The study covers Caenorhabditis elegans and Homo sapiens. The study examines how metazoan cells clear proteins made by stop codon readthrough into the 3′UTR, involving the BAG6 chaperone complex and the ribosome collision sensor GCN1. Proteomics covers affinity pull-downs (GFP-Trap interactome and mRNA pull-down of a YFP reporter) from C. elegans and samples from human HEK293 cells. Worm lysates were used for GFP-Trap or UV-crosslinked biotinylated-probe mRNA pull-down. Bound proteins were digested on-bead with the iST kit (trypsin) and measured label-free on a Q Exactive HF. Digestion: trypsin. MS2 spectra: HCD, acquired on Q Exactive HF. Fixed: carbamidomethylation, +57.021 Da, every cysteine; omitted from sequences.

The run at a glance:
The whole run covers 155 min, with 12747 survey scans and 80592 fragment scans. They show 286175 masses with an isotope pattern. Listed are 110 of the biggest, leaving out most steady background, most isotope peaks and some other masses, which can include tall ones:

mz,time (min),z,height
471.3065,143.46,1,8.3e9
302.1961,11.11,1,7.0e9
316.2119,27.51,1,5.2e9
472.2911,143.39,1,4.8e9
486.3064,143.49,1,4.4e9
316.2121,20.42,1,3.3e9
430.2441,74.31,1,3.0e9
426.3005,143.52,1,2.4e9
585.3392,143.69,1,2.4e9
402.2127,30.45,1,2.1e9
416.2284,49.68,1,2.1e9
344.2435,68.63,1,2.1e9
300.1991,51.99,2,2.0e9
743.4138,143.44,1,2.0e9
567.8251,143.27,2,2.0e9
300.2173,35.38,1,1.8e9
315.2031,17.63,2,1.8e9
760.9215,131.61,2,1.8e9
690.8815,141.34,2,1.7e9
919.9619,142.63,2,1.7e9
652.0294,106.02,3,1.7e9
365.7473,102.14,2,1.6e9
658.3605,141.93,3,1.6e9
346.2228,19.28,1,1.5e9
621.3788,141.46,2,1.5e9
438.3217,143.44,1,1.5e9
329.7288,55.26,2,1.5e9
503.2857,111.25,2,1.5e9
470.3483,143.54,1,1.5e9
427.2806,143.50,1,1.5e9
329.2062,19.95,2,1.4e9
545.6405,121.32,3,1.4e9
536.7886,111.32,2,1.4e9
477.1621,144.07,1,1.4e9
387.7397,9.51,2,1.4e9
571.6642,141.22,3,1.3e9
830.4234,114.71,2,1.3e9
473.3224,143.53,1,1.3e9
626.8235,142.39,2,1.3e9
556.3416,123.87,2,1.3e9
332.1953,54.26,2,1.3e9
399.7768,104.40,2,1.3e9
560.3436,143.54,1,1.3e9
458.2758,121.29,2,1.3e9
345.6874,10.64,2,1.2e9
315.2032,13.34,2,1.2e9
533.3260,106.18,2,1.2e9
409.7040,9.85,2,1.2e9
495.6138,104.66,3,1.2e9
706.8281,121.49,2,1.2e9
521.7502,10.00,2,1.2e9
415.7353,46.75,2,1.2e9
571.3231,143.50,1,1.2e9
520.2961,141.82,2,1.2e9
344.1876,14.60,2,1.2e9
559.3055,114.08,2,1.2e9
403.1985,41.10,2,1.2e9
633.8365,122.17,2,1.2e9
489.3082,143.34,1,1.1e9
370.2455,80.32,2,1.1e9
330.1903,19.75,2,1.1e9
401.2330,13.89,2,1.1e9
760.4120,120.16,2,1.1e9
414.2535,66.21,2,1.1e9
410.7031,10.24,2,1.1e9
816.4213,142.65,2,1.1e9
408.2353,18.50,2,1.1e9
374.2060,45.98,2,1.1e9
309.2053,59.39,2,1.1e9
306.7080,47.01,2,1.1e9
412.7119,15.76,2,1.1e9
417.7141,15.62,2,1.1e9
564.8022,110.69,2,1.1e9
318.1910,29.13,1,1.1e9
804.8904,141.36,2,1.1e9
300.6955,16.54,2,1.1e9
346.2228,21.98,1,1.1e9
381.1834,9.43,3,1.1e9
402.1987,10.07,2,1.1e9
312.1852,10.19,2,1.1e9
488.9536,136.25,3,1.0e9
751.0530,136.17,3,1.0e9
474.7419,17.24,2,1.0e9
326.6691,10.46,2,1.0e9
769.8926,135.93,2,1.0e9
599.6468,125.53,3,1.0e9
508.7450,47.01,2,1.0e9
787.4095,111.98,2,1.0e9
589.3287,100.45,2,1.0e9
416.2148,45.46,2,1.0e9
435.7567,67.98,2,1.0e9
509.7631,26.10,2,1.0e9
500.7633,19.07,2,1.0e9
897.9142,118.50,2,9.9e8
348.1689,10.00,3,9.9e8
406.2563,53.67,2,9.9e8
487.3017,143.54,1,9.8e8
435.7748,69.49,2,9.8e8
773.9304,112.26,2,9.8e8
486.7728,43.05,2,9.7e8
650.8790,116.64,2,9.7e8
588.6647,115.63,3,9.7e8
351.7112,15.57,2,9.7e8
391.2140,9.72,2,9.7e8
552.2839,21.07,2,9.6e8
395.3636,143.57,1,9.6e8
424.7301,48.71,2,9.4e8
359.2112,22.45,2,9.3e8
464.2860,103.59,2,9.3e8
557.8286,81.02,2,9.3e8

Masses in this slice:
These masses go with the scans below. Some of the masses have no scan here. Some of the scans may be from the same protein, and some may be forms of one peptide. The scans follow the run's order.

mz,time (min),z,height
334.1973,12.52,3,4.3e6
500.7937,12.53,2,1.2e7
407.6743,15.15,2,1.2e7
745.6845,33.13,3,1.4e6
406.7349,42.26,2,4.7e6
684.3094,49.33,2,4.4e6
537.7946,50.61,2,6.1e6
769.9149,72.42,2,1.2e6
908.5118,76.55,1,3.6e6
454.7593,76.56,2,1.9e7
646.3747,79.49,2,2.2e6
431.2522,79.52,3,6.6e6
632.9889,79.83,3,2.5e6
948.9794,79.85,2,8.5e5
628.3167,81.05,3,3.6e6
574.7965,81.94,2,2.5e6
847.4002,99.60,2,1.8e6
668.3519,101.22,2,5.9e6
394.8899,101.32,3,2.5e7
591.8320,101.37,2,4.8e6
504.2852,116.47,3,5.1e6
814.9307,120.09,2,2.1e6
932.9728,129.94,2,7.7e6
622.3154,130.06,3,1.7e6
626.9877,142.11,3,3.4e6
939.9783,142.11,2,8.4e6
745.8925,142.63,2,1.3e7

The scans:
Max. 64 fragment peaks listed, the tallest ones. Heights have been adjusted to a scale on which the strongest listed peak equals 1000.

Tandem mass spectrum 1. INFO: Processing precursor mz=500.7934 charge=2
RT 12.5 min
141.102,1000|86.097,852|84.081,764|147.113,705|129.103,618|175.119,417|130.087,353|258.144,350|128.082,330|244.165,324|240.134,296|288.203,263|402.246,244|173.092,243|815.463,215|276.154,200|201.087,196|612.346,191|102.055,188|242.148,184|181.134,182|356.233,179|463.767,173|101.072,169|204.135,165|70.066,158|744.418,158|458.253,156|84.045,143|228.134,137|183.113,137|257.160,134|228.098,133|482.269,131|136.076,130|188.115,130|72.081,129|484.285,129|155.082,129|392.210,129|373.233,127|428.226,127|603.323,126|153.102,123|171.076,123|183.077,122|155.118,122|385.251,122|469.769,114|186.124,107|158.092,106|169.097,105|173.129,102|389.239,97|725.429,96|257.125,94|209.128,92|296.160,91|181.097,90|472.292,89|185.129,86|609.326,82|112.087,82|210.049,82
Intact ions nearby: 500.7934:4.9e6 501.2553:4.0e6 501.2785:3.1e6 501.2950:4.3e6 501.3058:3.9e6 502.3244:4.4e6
Ion assignments:
mz,ion
147.113,y1
276.154,y2
389.239,y3
356.233,b3
484.285,b4
612.346,b5
725.429,b6
129.103,y1-H2O
130.087,y1-NH3
258.144,y2-H2O
428.226,y7-NH3(2+)
84.045,immonium E-H2O
84.081,immonium K-NH3
86.097,immonium L/I
101.072,immonium Q
102.055,immonium E
Best hit: KLNQQLEK
Confidence: almost certain

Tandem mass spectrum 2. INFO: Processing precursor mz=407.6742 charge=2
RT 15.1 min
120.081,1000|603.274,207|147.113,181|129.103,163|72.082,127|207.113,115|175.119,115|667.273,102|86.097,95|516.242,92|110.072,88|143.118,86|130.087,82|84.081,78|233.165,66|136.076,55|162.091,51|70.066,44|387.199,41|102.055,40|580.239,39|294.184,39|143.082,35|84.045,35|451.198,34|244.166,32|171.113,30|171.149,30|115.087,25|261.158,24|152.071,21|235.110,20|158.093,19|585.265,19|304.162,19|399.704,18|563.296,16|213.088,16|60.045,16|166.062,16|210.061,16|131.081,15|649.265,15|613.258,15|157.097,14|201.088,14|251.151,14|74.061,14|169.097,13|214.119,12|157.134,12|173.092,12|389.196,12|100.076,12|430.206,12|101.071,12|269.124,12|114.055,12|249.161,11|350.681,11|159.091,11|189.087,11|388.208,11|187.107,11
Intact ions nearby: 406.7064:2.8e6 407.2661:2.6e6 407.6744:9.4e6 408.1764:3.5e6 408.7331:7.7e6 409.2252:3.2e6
Ion assignments: no assignments
Best hit: unidentified

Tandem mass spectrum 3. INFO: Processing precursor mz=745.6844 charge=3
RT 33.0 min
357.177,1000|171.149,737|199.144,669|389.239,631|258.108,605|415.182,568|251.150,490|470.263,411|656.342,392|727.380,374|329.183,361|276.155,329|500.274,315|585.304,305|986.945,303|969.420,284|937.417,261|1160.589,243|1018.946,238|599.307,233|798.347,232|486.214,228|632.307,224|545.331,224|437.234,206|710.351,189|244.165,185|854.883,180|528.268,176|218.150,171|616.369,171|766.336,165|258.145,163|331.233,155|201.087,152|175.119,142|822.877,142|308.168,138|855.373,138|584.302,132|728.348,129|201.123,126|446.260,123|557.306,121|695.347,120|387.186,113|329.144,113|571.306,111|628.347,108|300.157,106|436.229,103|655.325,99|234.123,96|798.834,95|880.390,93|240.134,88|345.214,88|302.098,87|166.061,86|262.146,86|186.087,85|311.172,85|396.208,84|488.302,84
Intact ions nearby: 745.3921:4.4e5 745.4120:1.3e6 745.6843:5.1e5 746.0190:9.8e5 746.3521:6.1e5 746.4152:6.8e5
Ion assignments:
mz,ion
798.347,y16(2+)
854.883,y17(2+)
969.420,y19(2+)
1018.946,y20(2+)
199.144,b2
766.336,y16-CH4SO(2+)
937.417,y19-CH4SO(2+)
695.347,b14-H2O(2+)
171.149,a2
Best hit: VVVNDLGGDRHGTSSSSSM(ox)ADK
Confidence: about even

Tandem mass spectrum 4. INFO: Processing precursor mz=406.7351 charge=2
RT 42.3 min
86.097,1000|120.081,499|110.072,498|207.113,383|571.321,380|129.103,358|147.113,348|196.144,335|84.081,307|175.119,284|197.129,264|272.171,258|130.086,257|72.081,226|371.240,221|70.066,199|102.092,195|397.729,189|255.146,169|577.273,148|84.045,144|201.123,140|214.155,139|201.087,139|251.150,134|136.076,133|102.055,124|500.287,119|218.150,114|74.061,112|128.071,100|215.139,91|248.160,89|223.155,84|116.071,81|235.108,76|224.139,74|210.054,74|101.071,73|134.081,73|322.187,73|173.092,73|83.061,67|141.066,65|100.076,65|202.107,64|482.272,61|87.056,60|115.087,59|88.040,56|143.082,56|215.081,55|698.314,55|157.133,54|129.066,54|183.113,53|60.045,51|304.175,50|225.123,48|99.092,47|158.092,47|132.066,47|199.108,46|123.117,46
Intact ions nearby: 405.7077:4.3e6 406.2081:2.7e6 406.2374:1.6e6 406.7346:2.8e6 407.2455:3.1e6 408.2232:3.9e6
Ion assignments:
mz,ion
175.119,y1
272.171,y2
371.240,y3
500.287,y4
571.321,y5
158.092,y1-NH3
255.146,y2-NH3
482.272,y4-H2O
224.139,b2-H2O
225.123,b2-NH3
101.071,a1
214.155,a2
397.729,prec-H2O(2+)
70.066,immonium P
72.081,immonium V
84.045,immonium E-H2O
86.097,immonium L/I
102.055,immonium E
Best hit: QLAEVPR
Confidence: almost certain

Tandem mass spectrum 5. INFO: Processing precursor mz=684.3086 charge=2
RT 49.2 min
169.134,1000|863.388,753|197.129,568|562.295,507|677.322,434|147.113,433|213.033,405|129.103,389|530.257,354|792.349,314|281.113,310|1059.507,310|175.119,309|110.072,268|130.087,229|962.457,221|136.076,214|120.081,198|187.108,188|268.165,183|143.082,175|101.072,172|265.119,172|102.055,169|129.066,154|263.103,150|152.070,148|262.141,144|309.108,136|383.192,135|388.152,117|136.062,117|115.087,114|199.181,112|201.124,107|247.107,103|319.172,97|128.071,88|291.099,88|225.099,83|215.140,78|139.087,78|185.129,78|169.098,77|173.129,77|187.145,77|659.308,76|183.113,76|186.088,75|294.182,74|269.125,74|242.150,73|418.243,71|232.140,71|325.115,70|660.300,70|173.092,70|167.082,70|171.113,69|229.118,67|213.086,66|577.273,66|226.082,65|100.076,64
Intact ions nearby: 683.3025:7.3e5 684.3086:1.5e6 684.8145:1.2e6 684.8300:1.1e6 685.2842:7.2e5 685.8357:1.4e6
Ion assignments: no assignments
Best hit: no reliable match

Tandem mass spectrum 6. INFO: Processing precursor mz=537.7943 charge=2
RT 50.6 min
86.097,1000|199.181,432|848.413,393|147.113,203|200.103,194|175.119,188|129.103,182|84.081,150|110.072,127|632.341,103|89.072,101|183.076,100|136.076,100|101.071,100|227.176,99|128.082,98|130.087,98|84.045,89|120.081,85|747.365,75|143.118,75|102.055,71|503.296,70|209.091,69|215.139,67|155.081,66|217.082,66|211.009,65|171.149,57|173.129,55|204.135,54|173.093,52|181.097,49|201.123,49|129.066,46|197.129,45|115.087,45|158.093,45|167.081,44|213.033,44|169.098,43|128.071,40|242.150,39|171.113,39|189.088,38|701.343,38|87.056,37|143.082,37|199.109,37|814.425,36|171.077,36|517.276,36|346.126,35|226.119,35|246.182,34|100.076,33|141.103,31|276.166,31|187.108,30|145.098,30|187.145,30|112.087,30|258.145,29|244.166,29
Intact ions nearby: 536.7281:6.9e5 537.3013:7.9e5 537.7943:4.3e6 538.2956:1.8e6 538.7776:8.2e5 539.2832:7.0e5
Ion assignments:
mz,ion
175.119,y1
276.166,y2
503.296,y4
632.341,y5
747.365,y6
848.413,y7
227.176,b2
158.093,y1-NH3
199.181,a2
187.145,internal-IT-CO
189.088,internal-TD-CO
197.129,internal-IT-H2O
215.139,internal-IT
217.082,internal-TD
346.126,internal-TDE
84.045,immonium E-H2O
86.097,immonium L/I
101.071,immonium Q
102.055,immonium E
112.087,immonium R-NH3
Best hit: IITDEVQTR
Confidence: almost certain

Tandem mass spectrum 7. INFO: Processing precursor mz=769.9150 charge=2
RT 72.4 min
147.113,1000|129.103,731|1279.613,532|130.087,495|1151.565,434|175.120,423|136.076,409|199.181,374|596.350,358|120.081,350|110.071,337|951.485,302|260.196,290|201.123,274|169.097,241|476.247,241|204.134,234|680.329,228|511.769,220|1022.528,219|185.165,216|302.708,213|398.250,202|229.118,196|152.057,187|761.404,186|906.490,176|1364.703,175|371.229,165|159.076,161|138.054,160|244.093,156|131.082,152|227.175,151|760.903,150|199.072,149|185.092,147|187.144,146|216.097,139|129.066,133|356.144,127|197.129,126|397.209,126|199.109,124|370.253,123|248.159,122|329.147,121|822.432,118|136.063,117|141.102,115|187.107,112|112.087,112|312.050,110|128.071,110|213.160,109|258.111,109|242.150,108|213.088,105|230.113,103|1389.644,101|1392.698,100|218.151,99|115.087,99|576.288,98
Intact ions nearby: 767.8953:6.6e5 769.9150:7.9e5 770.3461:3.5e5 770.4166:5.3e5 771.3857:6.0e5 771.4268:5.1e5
Ion assignments:
mz,ion
147.113,y1
260.196,y2
398.250,b4
596.350,b6
951.485,b9
476.247,b9(2+)
1022.528,b10
511.769,b10(2+)
1151.565,b11
576.288,b11(2+)
1279.613,b12
1392.698,b13
129.103,y1-H2O
130.087,y1-NH3
371.229,y3-NH3
1364.703,y13-H2O
370.253,a4
760.903,prec-H2O(2+)
761.404,prec-NH3(2+)
242.150,internal-AGL
329.147,internal-AEQ
356.144,internal-PEE
112.087,immonium R-NH3
Best hit: RAGLPTPEEAEQIK
Confidence: almost certain

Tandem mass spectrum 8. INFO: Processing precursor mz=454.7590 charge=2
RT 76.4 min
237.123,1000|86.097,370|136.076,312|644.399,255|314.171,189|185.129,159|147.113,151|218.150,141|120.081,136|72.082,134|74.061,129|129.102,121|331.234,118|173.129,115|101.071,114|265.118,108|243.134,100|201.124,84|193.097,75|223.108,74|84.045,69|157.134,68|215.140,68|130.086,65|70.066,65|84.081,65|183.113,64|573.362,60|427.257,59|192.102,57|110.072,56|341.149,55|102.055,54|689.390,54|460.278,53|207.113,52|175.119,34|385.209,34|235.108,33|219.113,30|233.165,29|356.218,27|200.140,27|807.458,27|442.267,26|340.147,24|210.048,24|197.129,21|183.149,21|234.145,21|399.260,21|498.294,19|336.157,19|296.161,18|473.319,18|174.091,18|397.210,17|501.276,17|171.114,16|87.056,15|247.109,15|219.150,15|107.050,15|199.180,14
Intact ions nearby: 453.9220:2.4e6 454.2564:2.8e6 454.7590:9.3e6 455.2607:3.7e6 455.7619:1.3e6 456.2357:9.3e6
Ion assignments:
mz,ion
147.113,y1
218.150,y2
331.234,y3
460.278,y4
573.362,y5
644.399,y6
807.458,y7
265.118,b2
336.157,b3
129.102,y1-H2O
130.086,y1-NH3
200.140,y2-H2O
201.124,y2-NH3
442.267,y4-H2O
247.109,b2-H2O
74.061,a1
237.123,a2
157.134,internal-AL-CO
185.129,internal-AL
207.113,internal-YA-CO
215.140,internal-LE-CO
235.108,internal-YA
243.134,internal-LE
296.161,internal-ALE-H2O
314.171,internal-ALE
356.218,internal-LEL
427.257,internal-ALEL
84.045,immonium E-H2O
84.081,immonium K-NH3
86.097,immonium L/I
102.055,immonium E
136.076,immonium Y
Best hit: TYALELAK
Confidence: almost certain

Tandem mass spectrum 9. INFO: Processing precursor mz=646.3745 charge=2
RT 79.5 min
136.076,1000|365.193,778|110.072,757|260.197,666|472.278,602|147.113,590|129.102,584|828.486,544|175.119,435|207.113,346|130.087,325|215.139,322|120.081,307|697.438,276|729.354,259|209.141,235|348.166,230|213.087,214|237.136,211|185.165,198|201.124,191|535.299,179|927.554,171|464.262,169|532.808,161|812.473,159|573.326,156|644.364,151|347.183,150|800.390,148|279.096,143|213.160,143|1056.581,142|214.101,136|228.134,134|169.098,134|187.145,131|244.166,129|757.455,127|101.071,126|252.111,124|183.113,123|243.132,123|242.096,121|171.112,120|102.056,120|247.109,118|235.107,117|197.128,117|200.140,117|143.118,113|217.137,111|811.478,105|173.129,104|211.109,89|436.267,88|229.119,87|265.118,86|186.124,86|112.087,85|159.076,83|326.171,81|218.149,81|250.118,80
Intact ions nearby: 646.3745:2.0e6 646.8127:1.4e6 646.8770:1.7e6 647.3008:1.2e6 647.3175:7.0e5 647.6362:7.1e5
Ion assignments:
mz,ion
147.113,y1
260.197,y2
472.278,y4
573.326,y5
644.364,y6
757.455,y7
828.486,y8
927.554,y9
532.808,y10(2+)
228.134,b2
365.193,b3
464.262,b4
535.299,b5
129.102,y1-H2O
130.087,y1-NH3
211.109,b2-NH3
347.183,b3-H2O
348.166,b3-NH3
200.140,a2
436.267,a4
143.118,internal-VA-CO
171.112,internal-VA
201.124,internal-DL-CO
209.141,internal-HV-CO
213.087,internal-PD
229.119,internal-DL
237.136,internal-HV
252.111,internal-NH
326.171,internal-PDL
110.072,immonium H
Best hit: LNHVAIATPDLK
Confidence: almost certain

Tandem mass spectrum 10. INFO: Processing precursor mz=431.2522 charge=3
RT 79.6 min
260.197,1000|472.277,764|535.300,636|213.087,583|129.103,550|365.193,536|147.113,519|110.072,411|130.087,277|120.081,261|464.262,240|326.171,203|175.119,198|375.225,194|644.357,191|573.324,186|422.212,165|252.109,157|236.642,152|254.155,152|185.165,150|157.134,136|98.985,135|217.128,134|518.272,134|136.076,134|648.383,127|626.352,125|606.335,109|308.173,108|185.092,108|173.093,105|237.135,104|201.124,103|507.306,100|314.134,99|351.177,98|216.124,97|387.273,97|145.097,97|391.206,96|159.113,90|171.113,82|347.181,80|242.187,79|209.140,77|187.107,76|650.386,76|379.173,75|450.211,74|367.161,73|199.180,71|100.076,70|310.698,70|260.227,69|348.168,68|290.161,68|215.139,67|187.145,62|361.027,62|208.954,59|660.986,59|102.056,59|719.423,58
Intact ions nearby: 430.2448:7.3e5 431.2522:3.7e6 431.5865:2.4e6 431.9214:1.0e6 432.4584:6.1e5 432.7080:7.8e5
The same neutral mass as scan 9, at another charge and at about the same time. Recurring here: scan 9's b3, b4, b5, y1, y2, y4, y5 and y6.
Ion assignments:
mz,ion
147.113,y1
260.197,y2
375.225,y3
472.277,y4
236.642,y4(2+)
573.324,y5
644.357,y6
365.193,b3
464.262,b4
535.300,b5
648.383,b6
719.423,b7
129.103,y1-H2O
130.087,y1-NH3
242.187,y2-H2O
626.352,y6-H2O
347.181,b3-H2O
348.168,b3-NH3
518.272,b5-NH3
507.306,a5
145.097,internal-AT-CO
171.113,internal-VA
173.093,internal-AT
185.092,internal-PD-CO
209.140,internal-HV-CO
213.087,internal-PD
237.135,internal-HV
252.109,internal-NH
308.173,internal-HVA
314.134,internal-TPD
326.171,internal-PDL
351.177,internal-NHV
422.212,internal-NHVA
110.072,immonium H
Best hit: LNHVAIATPDLK
Confidence: almost certain

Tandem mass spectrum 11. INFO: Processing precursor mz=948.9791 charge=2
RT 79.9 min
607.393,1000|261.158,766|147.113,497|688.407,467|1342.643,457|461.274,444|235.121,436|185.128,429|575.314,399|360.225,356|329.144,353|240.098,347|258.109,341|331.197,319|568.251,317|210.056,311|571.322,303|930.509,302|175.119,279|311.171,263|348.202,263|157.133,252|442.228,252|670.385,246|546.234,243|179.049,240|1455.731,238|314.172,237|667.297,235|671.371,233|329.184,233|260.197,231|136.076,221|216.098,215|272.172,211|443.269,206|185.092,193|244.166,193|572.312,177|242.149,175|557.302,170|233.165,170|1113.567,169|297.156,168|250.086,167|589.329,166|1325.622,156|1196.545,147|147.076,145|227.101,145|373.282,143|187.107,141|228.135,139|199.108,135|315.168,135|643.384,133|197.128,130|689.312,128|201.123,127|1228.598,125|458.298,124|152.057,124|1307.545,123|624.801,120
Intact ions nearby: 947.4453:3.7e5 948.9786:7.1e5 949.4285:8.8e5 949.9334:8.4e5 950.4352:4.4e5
Ion assignments:
mz,ion
147.113,y1
260.197,y2
373.282,y3
607.393,y5
1113.567,y9
1228.598,y10
1342.643,y11
1455.731,y12
185.128,b2
314.172,b3
442.228,b4
1325.622,y11-NH3
157.133,a2
329.144,internal-AEQ
348.202,internal-PHI
136.076,immonium Y
Best hit: IAEQINDYNNDPHIIK
Confidence: almost certain

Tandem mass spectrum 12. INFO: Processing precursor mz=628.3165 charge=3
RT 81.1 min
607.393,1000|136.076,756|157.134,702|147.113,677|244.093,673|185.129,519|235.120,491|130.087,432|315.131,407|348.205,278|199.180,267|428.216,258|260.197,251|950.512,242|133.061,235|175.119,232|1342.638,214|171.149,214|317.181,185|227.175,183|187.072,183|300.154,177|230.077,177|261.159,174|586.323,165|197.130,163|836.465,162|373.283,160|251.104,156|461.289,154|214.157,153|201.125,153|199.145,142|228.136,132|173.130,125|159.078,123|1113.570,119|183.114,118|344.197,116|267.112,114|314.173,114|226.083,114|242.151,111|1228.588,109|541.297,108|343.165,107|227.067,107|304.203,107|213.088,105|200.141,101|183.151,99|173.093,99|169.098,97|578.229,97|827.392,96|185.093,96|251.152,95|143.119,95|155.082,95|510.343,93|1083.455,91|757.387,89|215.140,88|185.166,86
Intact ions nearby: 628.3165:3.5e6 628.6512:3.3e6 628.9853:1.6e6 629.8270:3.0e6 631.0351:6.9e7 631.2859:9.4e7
Ion assignments:
mz,ion
147.113,y1
260.197,y2
373.283,y3
510.343,y4
607.393,y5
304.203,y5(2+)
836.465,y7
950.512,y8
1113.570,y9
1228.588,y10
1342.638,y11
185.129,b2
300.154,b3
428.216,b4
541.297,b5
130.087,y1-NH3
157.134,a2
159.078,internal-AD-CO
185.093,internal-DP-CO
187.072,internal-AD
199.180,internal-II-CO
200.141,internal-IN-CO
213.088,internal-DP
214.157,internal-QI-CO
227.175,internal-II
228.136,internal-IN
230.077,internal-ND
235.120,internal-PH
242.151,internal-QI
244.093,internal-DQ
251.152,internal-HI
315.131,internal-ADQ
348.205,internal-PHI
461.289,internal-PHII
136.076,immonium Y
Best hit: IADQINDYNNDPHIIK
Confidence: almost certain

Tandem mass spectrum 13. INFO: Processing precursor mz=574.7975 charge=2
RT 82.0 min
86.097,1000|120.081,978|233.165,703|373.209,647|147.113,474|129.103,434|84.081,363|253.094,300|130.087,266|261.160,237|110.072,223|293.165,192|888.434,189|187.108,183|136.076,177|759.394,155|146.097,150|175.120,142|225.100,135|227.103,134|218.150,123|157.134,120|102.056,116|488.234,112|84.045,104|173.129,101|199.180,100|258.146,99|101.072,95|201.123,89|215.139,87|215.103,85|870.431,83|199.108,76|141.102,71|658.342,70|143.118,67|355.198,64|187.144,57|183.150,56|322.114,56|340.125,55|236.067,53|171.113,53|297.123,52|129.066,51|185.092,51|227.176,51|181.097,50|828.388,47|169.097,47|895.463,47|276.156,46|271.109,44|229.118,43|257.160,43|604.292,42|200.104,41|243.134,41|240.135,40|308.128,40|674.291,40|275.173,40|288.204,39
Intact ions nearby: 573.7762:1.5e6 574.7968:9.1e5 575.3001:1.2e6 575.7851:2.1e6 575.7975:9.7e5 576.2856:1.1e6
Ion assignments:
mz,ion
147.113,y1
276.156,y2
373.209,y3
488.234,y4
658.342,y6
759.394,y7
888.434,y8
261.160,b2
129.103,y1-H2O
130.087,y1-NH3
258.146,y2-H2O
355.198,y3-H2O
233.165,a2
143.118,internal-GI-CO
171.113,internal-GI
199.108,internal-PE-CO
201.123,internal-ID-CO
215.139,internal-LE-CO
227.103,internal-PE
229.118,internal-ID
243.134,internal-LE
84.045,immonium E-H2O
84.081,immonium K-NH3
86.097,immonium L/I
102.056,immonium E
120.081,immonium F
Best hit: FLETGIDPEK
Confidence: almost certain

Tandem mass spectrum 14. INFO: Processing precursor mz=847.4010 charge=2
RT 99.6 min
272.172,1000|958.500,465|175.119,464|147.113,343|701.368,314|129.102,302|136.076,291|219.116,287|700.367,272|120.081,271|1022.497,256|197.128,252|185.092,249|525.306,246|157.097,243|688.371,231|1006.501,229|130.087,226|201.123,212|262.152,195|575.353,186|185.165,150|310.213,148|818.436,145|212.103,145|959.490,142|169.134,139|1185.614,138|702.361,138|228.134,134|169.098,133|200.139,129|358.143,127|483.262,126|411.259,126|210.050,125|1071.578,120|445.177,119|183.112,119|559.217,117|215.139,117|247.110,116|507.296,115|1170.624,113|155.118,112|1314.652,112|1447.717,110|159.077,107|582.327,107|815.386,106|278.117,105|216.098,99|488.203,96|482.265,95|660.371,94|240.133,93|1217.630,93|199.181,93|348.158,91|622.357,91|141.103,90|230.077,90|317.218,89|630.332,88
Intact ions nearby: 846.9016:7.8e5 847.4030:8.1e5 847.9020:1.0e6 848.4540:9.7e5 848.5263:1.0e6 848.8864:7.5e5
Ion assignments:
mz,ion
175.119,y1
262.152,y2
575.353,y5
818.436,y7
1022.497,y9
185.092,b2
445.177,b4
559.217,b5
958.500,y9-CH4SO
1071.578,y10-CH4SO
157.097,a2
Best hit: SPMENIGM(ox)QDSLLSR
Confidence: almost certain

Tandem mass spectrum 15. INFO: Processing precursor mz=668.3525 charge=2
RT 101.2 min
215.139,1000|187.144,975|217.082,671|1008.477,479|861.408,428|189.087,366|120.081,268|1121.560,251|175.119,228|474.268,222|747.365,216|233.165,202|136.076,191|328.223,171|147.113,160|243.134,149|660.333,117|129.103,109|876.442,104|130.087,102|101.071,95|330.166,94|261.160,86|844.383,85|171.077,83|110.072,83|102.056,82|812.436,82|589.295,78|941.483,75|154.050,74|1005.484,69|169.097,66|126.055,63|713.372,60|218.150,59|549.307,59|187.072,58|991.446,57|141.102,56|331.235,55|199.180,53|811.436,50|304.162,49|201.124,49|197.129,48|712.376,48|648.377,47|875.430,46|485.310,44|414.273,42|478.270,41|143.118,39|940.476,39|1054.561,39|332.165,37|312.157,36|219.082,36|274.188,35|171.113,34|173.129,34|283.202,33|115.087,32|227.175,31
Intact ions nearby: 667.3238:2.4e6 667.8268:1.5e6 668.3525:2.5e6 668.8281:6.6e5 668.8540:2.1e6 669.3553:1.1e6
Ion assignments:
mz,ion
175.119,y1
304.162,y2
474.268,y4
589.295,y5
660.333,y6
747.365,y7
861.408,y8
1008.477,y9
1121.560,y10
215.139,b2
328.223,b3
844.383,y8-NH3
991.446,y9-NH3
197.129,b2-H2O
187.144,a2
143.118,internal-AV-CO
171.113,internal-AV
187.072,internal-AD
199.180,internal-LL-CO
227.175,internal-LL
233.165,internal-LF-CO
261.160,internal-LF
102.056,immonium E
120.081,immonium F
Best hit: TLLFNSADAVER
Confidence: almost certain
Probable co-eluting peptide: SEIEYYAM(ox)LAK (2+), giving y1 147.113, b2 217.082, y2 218.150, b3 330.166, y3 331.235, y4 478.270, y5 549.307, y6 712.376, y7 875.430

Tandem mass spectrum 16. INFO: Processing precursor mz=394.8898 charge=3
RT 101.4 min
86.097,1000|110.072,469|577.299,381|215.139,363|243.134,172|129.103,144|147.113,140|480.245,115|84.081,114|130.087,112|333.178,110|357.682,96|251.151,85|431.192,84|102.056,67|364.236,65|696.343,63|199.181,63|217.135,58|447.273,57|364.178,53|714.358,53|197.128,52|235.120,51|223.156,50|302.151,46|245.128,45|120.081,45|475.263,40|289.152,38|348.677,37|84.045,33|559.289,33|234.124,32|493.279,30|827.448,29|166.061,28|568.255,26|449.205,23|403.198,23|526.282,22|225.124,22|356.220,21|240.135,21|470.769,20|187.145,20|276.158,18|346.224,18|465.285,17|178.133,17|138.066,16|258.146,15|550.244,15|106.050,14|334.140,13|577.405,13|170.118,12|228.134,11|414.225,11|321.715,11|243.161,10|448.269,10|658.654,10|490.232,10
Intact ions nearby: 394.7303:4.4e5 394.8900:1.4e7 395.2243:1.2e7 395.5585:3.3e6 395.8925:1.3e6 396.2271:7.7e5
Ion assignments:
mz,ion
147.113,y1
276.158,y2
333.178,y3
480.245,y4
577.299,y5
289.152,y5(2+)
714.358,y6
357.682,y6(2+)
827.448,y7
414.225,y7(2+)
470.769,y8(2+)
243.134,b2
356.220,b3
129.103,y1-H2O
130.087,y1-NH3
258.146,y2-H2O
559.289,y5-H2O
696.343,y6-H2O
348.677,y6-H2O(2+)
526.282,y9-H2O(2+)
225.124,b2-H2O
215.139,a2
217.135,internal-PF-CO
223.156,internal-LH-CO
235.120,internal-HP
245.128,internal-PF
251.151,internal-LH
302.151,internal-PFG
334.140,internal-FGE
364.236,internal-LLH
431.192,internal-PFGE
493.279,internal-ELLH
84.045,immonium E-H2O
84.081,immonium K-NH3
86.097,immonium L/I
102.056,immonium E
110.072,immonium H
120.081,immonium F
Best hit: IELLHPFGEK
Confidence: almost certain

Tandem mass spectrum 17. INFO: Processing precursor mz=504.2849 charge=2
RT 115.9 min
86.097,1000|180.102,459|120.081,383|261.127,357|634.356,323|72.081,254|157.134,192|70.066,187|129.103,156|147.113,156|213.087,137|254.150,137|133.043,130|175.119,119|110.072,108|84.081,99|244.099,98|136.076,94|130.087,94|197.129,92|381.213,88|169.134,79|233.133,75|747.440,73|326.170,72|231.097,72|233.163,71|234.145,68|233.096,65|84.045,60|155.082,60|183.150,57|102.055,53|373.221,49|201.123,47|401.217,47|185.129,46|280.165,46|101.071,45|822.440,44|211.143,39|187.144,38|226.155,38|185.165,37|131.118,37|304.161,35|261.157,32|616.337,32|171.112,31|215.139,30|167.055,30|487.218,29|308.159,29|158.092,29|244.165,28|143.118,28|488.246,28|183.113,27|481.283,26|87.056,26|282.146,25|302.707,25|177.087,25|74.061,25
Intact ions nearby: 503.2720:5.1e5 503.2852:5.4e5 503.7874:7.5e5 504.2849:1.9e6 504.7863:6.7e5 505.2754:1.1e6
Ion assignments:
mz,ion
147.113,y1
234.145,y2
381.213,y3
634.356,y6
747.440,y7
261.127,b2
129.103,y1-H2O
130.087,y1-NH3
197.129,b2-CH4SO
233.133,a2
155.082,internal-PG
183.150,internal-IP-CO
211.143,internal-IP
254.150,internal-PGV
401.217,internal-PGVF
70.066,immonium P
72.081,immonium V
84.081,immonium K-NH3
86.097,immonium L/I
120.081,immonium F
Best hit: IM(ox)IPGVFSK
Confidence: almost certain

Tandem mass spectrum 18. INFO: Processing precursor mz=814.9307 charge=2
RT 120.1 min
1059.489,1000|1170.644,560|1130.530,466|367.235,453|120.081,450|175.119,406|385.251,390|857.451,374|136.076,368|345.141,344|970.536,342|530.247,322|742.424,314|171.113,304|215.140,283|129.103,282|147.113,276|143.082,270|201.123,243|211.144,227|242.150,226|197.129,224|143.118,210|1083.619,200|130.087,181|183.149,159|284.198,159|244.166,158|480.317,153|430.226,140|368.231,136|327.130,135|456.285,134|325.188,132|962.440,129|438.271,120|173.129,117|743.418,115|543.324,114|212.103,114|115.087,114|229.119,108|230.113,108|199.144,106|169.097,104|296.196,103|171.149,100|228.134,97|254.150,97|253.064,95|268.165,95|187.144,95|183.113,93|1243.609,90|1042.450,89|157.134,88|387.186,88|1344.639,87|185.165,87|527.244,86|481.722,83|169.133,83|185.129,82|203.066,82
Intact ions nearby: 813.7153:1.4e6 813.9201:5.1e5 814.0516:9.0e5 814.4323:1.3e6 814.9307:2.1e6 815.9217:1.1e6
Ion assignments:
mz,ion
175.119,y1
962.440,y8
481.722,y8(2+)
1059.489,y9
530.247,y9(2+)
1130.530,y10
1243.609,y11
171.113,b2
284.198,b3
385.251,b4
1042.450,y9-NH3
367.235,b4-H2O
480.317,b5-H2O
143.118,a2
Best hit: AVLTIAPPQLSSCDR picked at isotope +1
Confidence: almost certain

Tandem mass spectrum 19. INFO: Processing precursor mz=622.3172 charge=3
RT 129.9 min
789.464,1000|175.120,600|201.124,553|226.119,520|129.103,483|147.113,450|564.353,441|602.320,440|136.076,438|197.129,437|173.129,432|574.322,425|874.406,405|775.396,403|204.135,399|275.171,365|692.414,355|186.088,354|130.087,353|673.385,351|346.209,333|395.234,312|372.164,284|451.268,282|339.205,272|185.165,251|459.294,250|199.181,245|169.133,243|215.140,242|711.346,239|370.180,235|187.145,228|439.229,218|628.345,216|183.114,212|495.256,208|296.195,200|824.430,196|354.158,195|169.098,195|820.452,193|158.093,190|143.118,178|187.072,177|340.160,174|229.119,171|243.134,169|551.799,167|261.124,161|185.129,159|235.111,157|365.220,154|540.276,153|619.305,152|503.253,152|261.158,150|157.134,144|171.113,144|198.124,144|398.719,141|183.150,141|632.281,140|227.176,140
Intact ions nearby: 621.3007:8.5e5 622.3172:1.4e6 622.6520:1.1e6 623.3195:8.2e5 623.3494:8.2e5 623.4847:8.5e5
Ion assignments:
mz,ion
147.113,y1
204.135,y2
275.171,y3
346.209,y4
459.294,y5
574.322,y6
673.385,y7
820.452,y8
186.088,b2
129.103,y1-H2O
130.087,y1-NH3
503.253,y10-NH3(2+)
340.160,b4-H2O
439.229,b5-H2O
540.276,b6-H2O
158.093,a2
Best hit: ANATVTVADSDFVDIAAGK
Confidence: almost certain

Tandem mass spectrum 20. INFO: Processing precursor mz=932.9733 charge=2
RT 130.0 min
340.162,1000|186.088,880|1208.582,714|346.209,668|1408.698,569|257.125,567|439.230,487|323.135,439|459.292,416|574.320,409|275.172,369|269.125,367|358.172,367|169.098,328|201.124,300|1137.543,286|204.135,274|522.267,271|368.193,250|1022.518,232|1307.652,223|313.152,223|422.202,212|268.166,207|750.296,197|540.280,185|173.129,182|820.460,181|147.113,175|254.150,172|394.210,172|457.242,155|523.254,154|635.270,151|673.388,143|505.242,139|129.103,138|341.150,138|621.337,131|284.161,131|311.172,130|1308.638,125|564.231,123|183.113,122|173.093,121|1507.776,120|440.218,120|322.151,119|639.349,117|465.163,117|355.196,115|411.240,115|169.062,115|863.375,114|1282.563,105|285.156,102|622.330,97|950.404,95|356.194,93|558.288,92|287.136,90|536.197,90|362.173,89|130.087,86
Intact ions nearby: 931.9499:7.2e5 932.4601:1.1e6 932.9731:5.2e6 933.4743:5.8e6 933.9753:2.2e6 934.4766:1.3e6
Same neutral mass as scan 19, in a different charge state and at about the same time. Shared peaks include that scan's y1, y2, y3, y4, y5, y6, y7 and y8.
Ion assignments:
mz,ion
147.113,y1
204.135,y2
275.172,y3
346.209,y4
459.292,y5
574.320,y6
673.388,y7
820.460,y8
1022.518,y10
1137.543,y11
1208.582,y12
1307.652,y13
1408.698,y14
1507.776,y15
186.088,b2
257.125,b3
358.172,b4
457.242,b5
558.288,b6
129.103,y1-H2O
130.087,y1-NH3
169.062,b2-NH3
340.162,b4-H2O
341.150,b4-NH3
439.230,b5-H2O
440.218,b5-NH3
540.280,b6-H2O
639.349,b7-H2O
173.093,internal-AT
173.129,internal-TV-CO
183.113,internal-TV-H2O
201.124,internal-TV
269.125,internal-NAT-H2O
287.136,internal-NAT
362.173,internal-DFV
465.163,internal-DSDF
Best hit: ANATVTVADSDFVDIAAGK
Confidence: almost certain

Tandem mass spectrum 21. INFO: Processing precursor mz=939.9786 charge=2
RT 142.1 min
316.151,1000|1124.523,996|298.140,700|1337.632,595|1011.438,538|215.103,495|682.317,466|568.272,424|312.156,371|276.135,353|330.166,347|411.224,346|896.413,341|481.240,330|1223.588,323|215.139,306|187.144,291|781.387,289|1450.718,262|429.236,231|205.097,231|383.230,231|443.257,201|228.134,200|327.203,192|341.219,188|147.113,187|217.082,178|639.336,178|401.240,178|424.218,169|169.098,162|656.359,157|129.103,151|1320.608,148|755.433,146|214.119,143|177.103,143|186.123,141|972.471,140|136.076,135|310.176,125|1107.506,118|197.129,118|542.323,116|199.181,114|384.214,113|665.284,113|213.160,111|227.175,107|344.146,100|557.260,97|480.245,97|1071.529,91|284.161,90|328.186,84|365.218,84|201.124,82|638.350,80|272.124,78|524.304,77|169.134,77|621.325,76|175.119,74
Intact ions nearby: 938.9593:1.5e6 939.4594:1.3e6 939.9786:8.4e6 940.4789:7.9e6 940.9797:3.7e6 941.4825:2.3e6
Ion assignments:
mz,ion
147.113,y1
310.176,y2
424.218,y3
481.240,y4
568.272,y5
682.317,y6
781.387,y7
896.413,y8
1011.438,y9
1124.523,y10
1223.588,y11
1337.632,y12
1450.718,y13
215.103,b2
316.151,b3
429.236,b4
542.323,b5
656.359,b6
755.433,b7
129.103,y1-H2O
665.284,y6-NH3
1107.506,y10-NH3
1320.608,y12-NH3
298.140,b3-H2O
411.224,b4-H2O
524.304,b5-H2O
638.350,b6-H2O
639.336,b6-NH3
401.240,a4
186.123,internal-NV-CO
187.144,internal-TL-CO
197.129,internal-TL-H2O
199.181,internal-LL-CO
213.160,internal-VL
214.119,internal-NV
215.139,internal-TL
217.082,internal-DT
227.175,internal-LL
228.134,internal-LN
312.156,internal-DTL-H2O
327.203,internal-LNV
328.186,internal-VLD
330.166,internal-DTL
341.219,internal-LLN
344.146,internal-LDD
136.076,immonium Y
Best hit: VDTLLNVLDDVNSGNYK
Confidence: almost certain

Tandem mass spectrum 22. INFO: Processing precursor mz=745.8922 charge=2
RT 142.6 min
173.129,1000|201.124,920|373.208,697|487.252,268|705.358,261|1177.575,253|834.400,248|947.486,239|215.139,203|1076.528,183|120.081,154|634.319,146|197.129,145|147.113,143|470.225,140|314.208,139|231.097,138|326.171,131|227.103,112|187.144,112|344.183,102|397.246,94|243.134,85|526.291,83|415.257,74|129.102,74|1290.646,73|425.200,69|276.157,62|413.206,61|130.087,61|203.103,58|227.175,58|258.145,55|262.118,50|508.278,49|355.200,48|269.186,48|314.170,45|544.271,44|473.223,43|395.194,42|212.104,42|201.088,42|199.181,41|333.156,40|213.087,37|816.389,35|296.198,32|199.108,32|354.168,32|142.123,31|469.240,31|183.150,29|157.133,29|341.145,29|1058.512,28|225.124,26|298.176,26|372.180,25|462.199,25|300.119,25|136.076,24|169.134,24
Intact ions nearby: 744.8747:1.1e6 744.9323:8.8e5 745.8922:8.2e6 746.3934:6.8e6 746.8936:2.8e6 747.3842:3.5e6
Ion assignments:
mz,ion
147.113,y1
276.157,y2
373.208,y3
487.252,y4
634.319,y5
705.358,y6
834.400,y7
947.486,y8
1076.528,y9
1177.575,y10
201.124,b2
314.208,b3
415.257,b4
129.102,y1-H2O
130.087,y1-NH3
258.145,y2-H2O
355.200,y3-H2O
469.240,y4-H2O
470.225,y4-NH3
816.389,y7-H2O
1058.512,y9-H2O
296.198,b3-H2O
397.246,b4-H2O
526.291,b5-H2O
173.129,a2
187.144,internal-LT-CO
197.129,internal-LT-H2O
199.108,internal-PE-CO
199.181,internal-LL-CO
201.088,internal-EA
203.103,internal-TE-CO
212.104,internal-NP
213.087,internal-TE-H2O
215.139,internal-LT
225.124,internal-EL-H2O
227.103,internal-PE
227.175,internal-LL
231.097,internal-TE
243.134,internal-EL
262.118,internal-FN
314.170,internal-LEA
326.171,internal-LTE-H2O
333.156,internal-AFN
341.145,internal-NPE
344.183,internal-LTE
354.168,internal-ELE-H2O
372.180,internal-ELE
462.199,internal-EAFN
473.223,internal-TELE
120.081,immonium F
Best hit: SLLTELEAFNPEK
Confidence: almost certain

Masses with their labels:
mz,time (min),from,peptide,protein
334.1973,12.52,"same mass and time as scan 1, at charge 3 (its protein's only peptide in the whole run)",KLNQQLEK,LVRN (rests on one peptide)
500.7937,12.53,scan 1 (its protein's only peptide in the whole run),KLNQQLEK,LVRN (rests on one peptide)
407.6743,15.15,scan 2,unassigned,-
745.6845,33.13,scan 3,VVVNDLGGDRHGTSSSSSM(ox)ADK (uncertain),"dhs-28, if the peptide is right"
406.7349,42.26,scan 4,QLAEVPR,pmp-4
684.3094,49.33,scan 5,unassigned,-
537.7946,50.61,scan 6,IITDEVQTR,acl-3
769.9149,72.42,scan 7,RAGLPTPEEAEQIK,2O16
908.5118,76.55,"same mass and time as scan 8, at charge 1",TYALELAK,dhs-28
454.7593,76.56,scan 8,TYALELAK,dhs-28
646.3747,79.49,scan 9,LNHVAIATPDLK,mce-1
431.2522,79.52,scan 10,LNHVAIATPDLK,mce-1
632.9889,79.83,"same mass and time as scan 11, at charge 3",IAEQINDYNNDPHIIK,a variant or close relative of Secreted protein (Q9XUJ5)
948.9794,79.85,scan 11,IAEQINDYNNDPHIIK,a variant or close relative of Secreted protein (Q9XUJ5)
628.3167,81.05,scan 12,IADQINDYNNDPHIIK,Secreted protein (Q9XUJ5)
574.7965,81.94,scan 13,FLETGIDPEK,pmp-4
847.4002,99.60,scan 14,SPMENIGM(ox)QDSLLSR,mcm-3
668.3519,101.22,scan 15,TLLFNSADAVER,pmp-4
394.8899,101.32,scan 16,IELLHPFGEK,mce-1
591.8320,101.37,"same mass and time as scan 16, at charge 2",IELLHPFGEK,mce-1
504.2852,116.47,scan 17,IM(ox)IPGVFSK,pmp-4
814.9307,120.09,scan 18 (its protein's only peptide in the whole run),AVLTIAPPQLSSCDR picked at isotope +1,cpt-5 (rests on one peptide)
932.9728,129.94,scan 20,ANATVTVADSDFVDIAAGK,dhs-28
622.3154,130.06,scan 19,ANATVTVADSDFVDIAAGK,dhs-28
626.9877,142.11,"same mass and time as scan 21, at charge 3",VDTLLNVLDDVNSGNYK,pmp-2
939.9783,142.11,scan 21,VDTLLNVLDDVNSGNYK,pmp-2
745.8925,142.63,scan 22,SLLTELEAFNPEK,2O16

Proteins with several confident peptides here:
- Scans 4, 13, 15 and 17: 4 peptides of ABC transporter domain-containing protein (pmp-4, O45730). These scans cover residues 7-16, 83-91, 389-400 and 699-705 of its 734 residues.
- Scans 7 and 22: 2 peptides of 2O16 (2O16, G5EC67). These scans cover residues 157-169 and 218-231 of its 244 residues.
- Scans 8, 19 and 20: 2 peptides of SCP2 domain-containing protein (dhs-28, Q21481). These scans cover residues 22-29 and 382-400 of its 436 residues. Scan 3 may belong here too.
- Scans 9, 10 and 16: 2 peptides of Methylmalonyl-CoA epimerase, mitochondrial (mce-1, G5EEG4). These scans cover residues 35-46 and 82-91 of its 162 residues.
- Scans 11 and 12: 2 peptides of Secreted protein (CELE_W09D6.4, Q9XUJ5) or of its close relatives.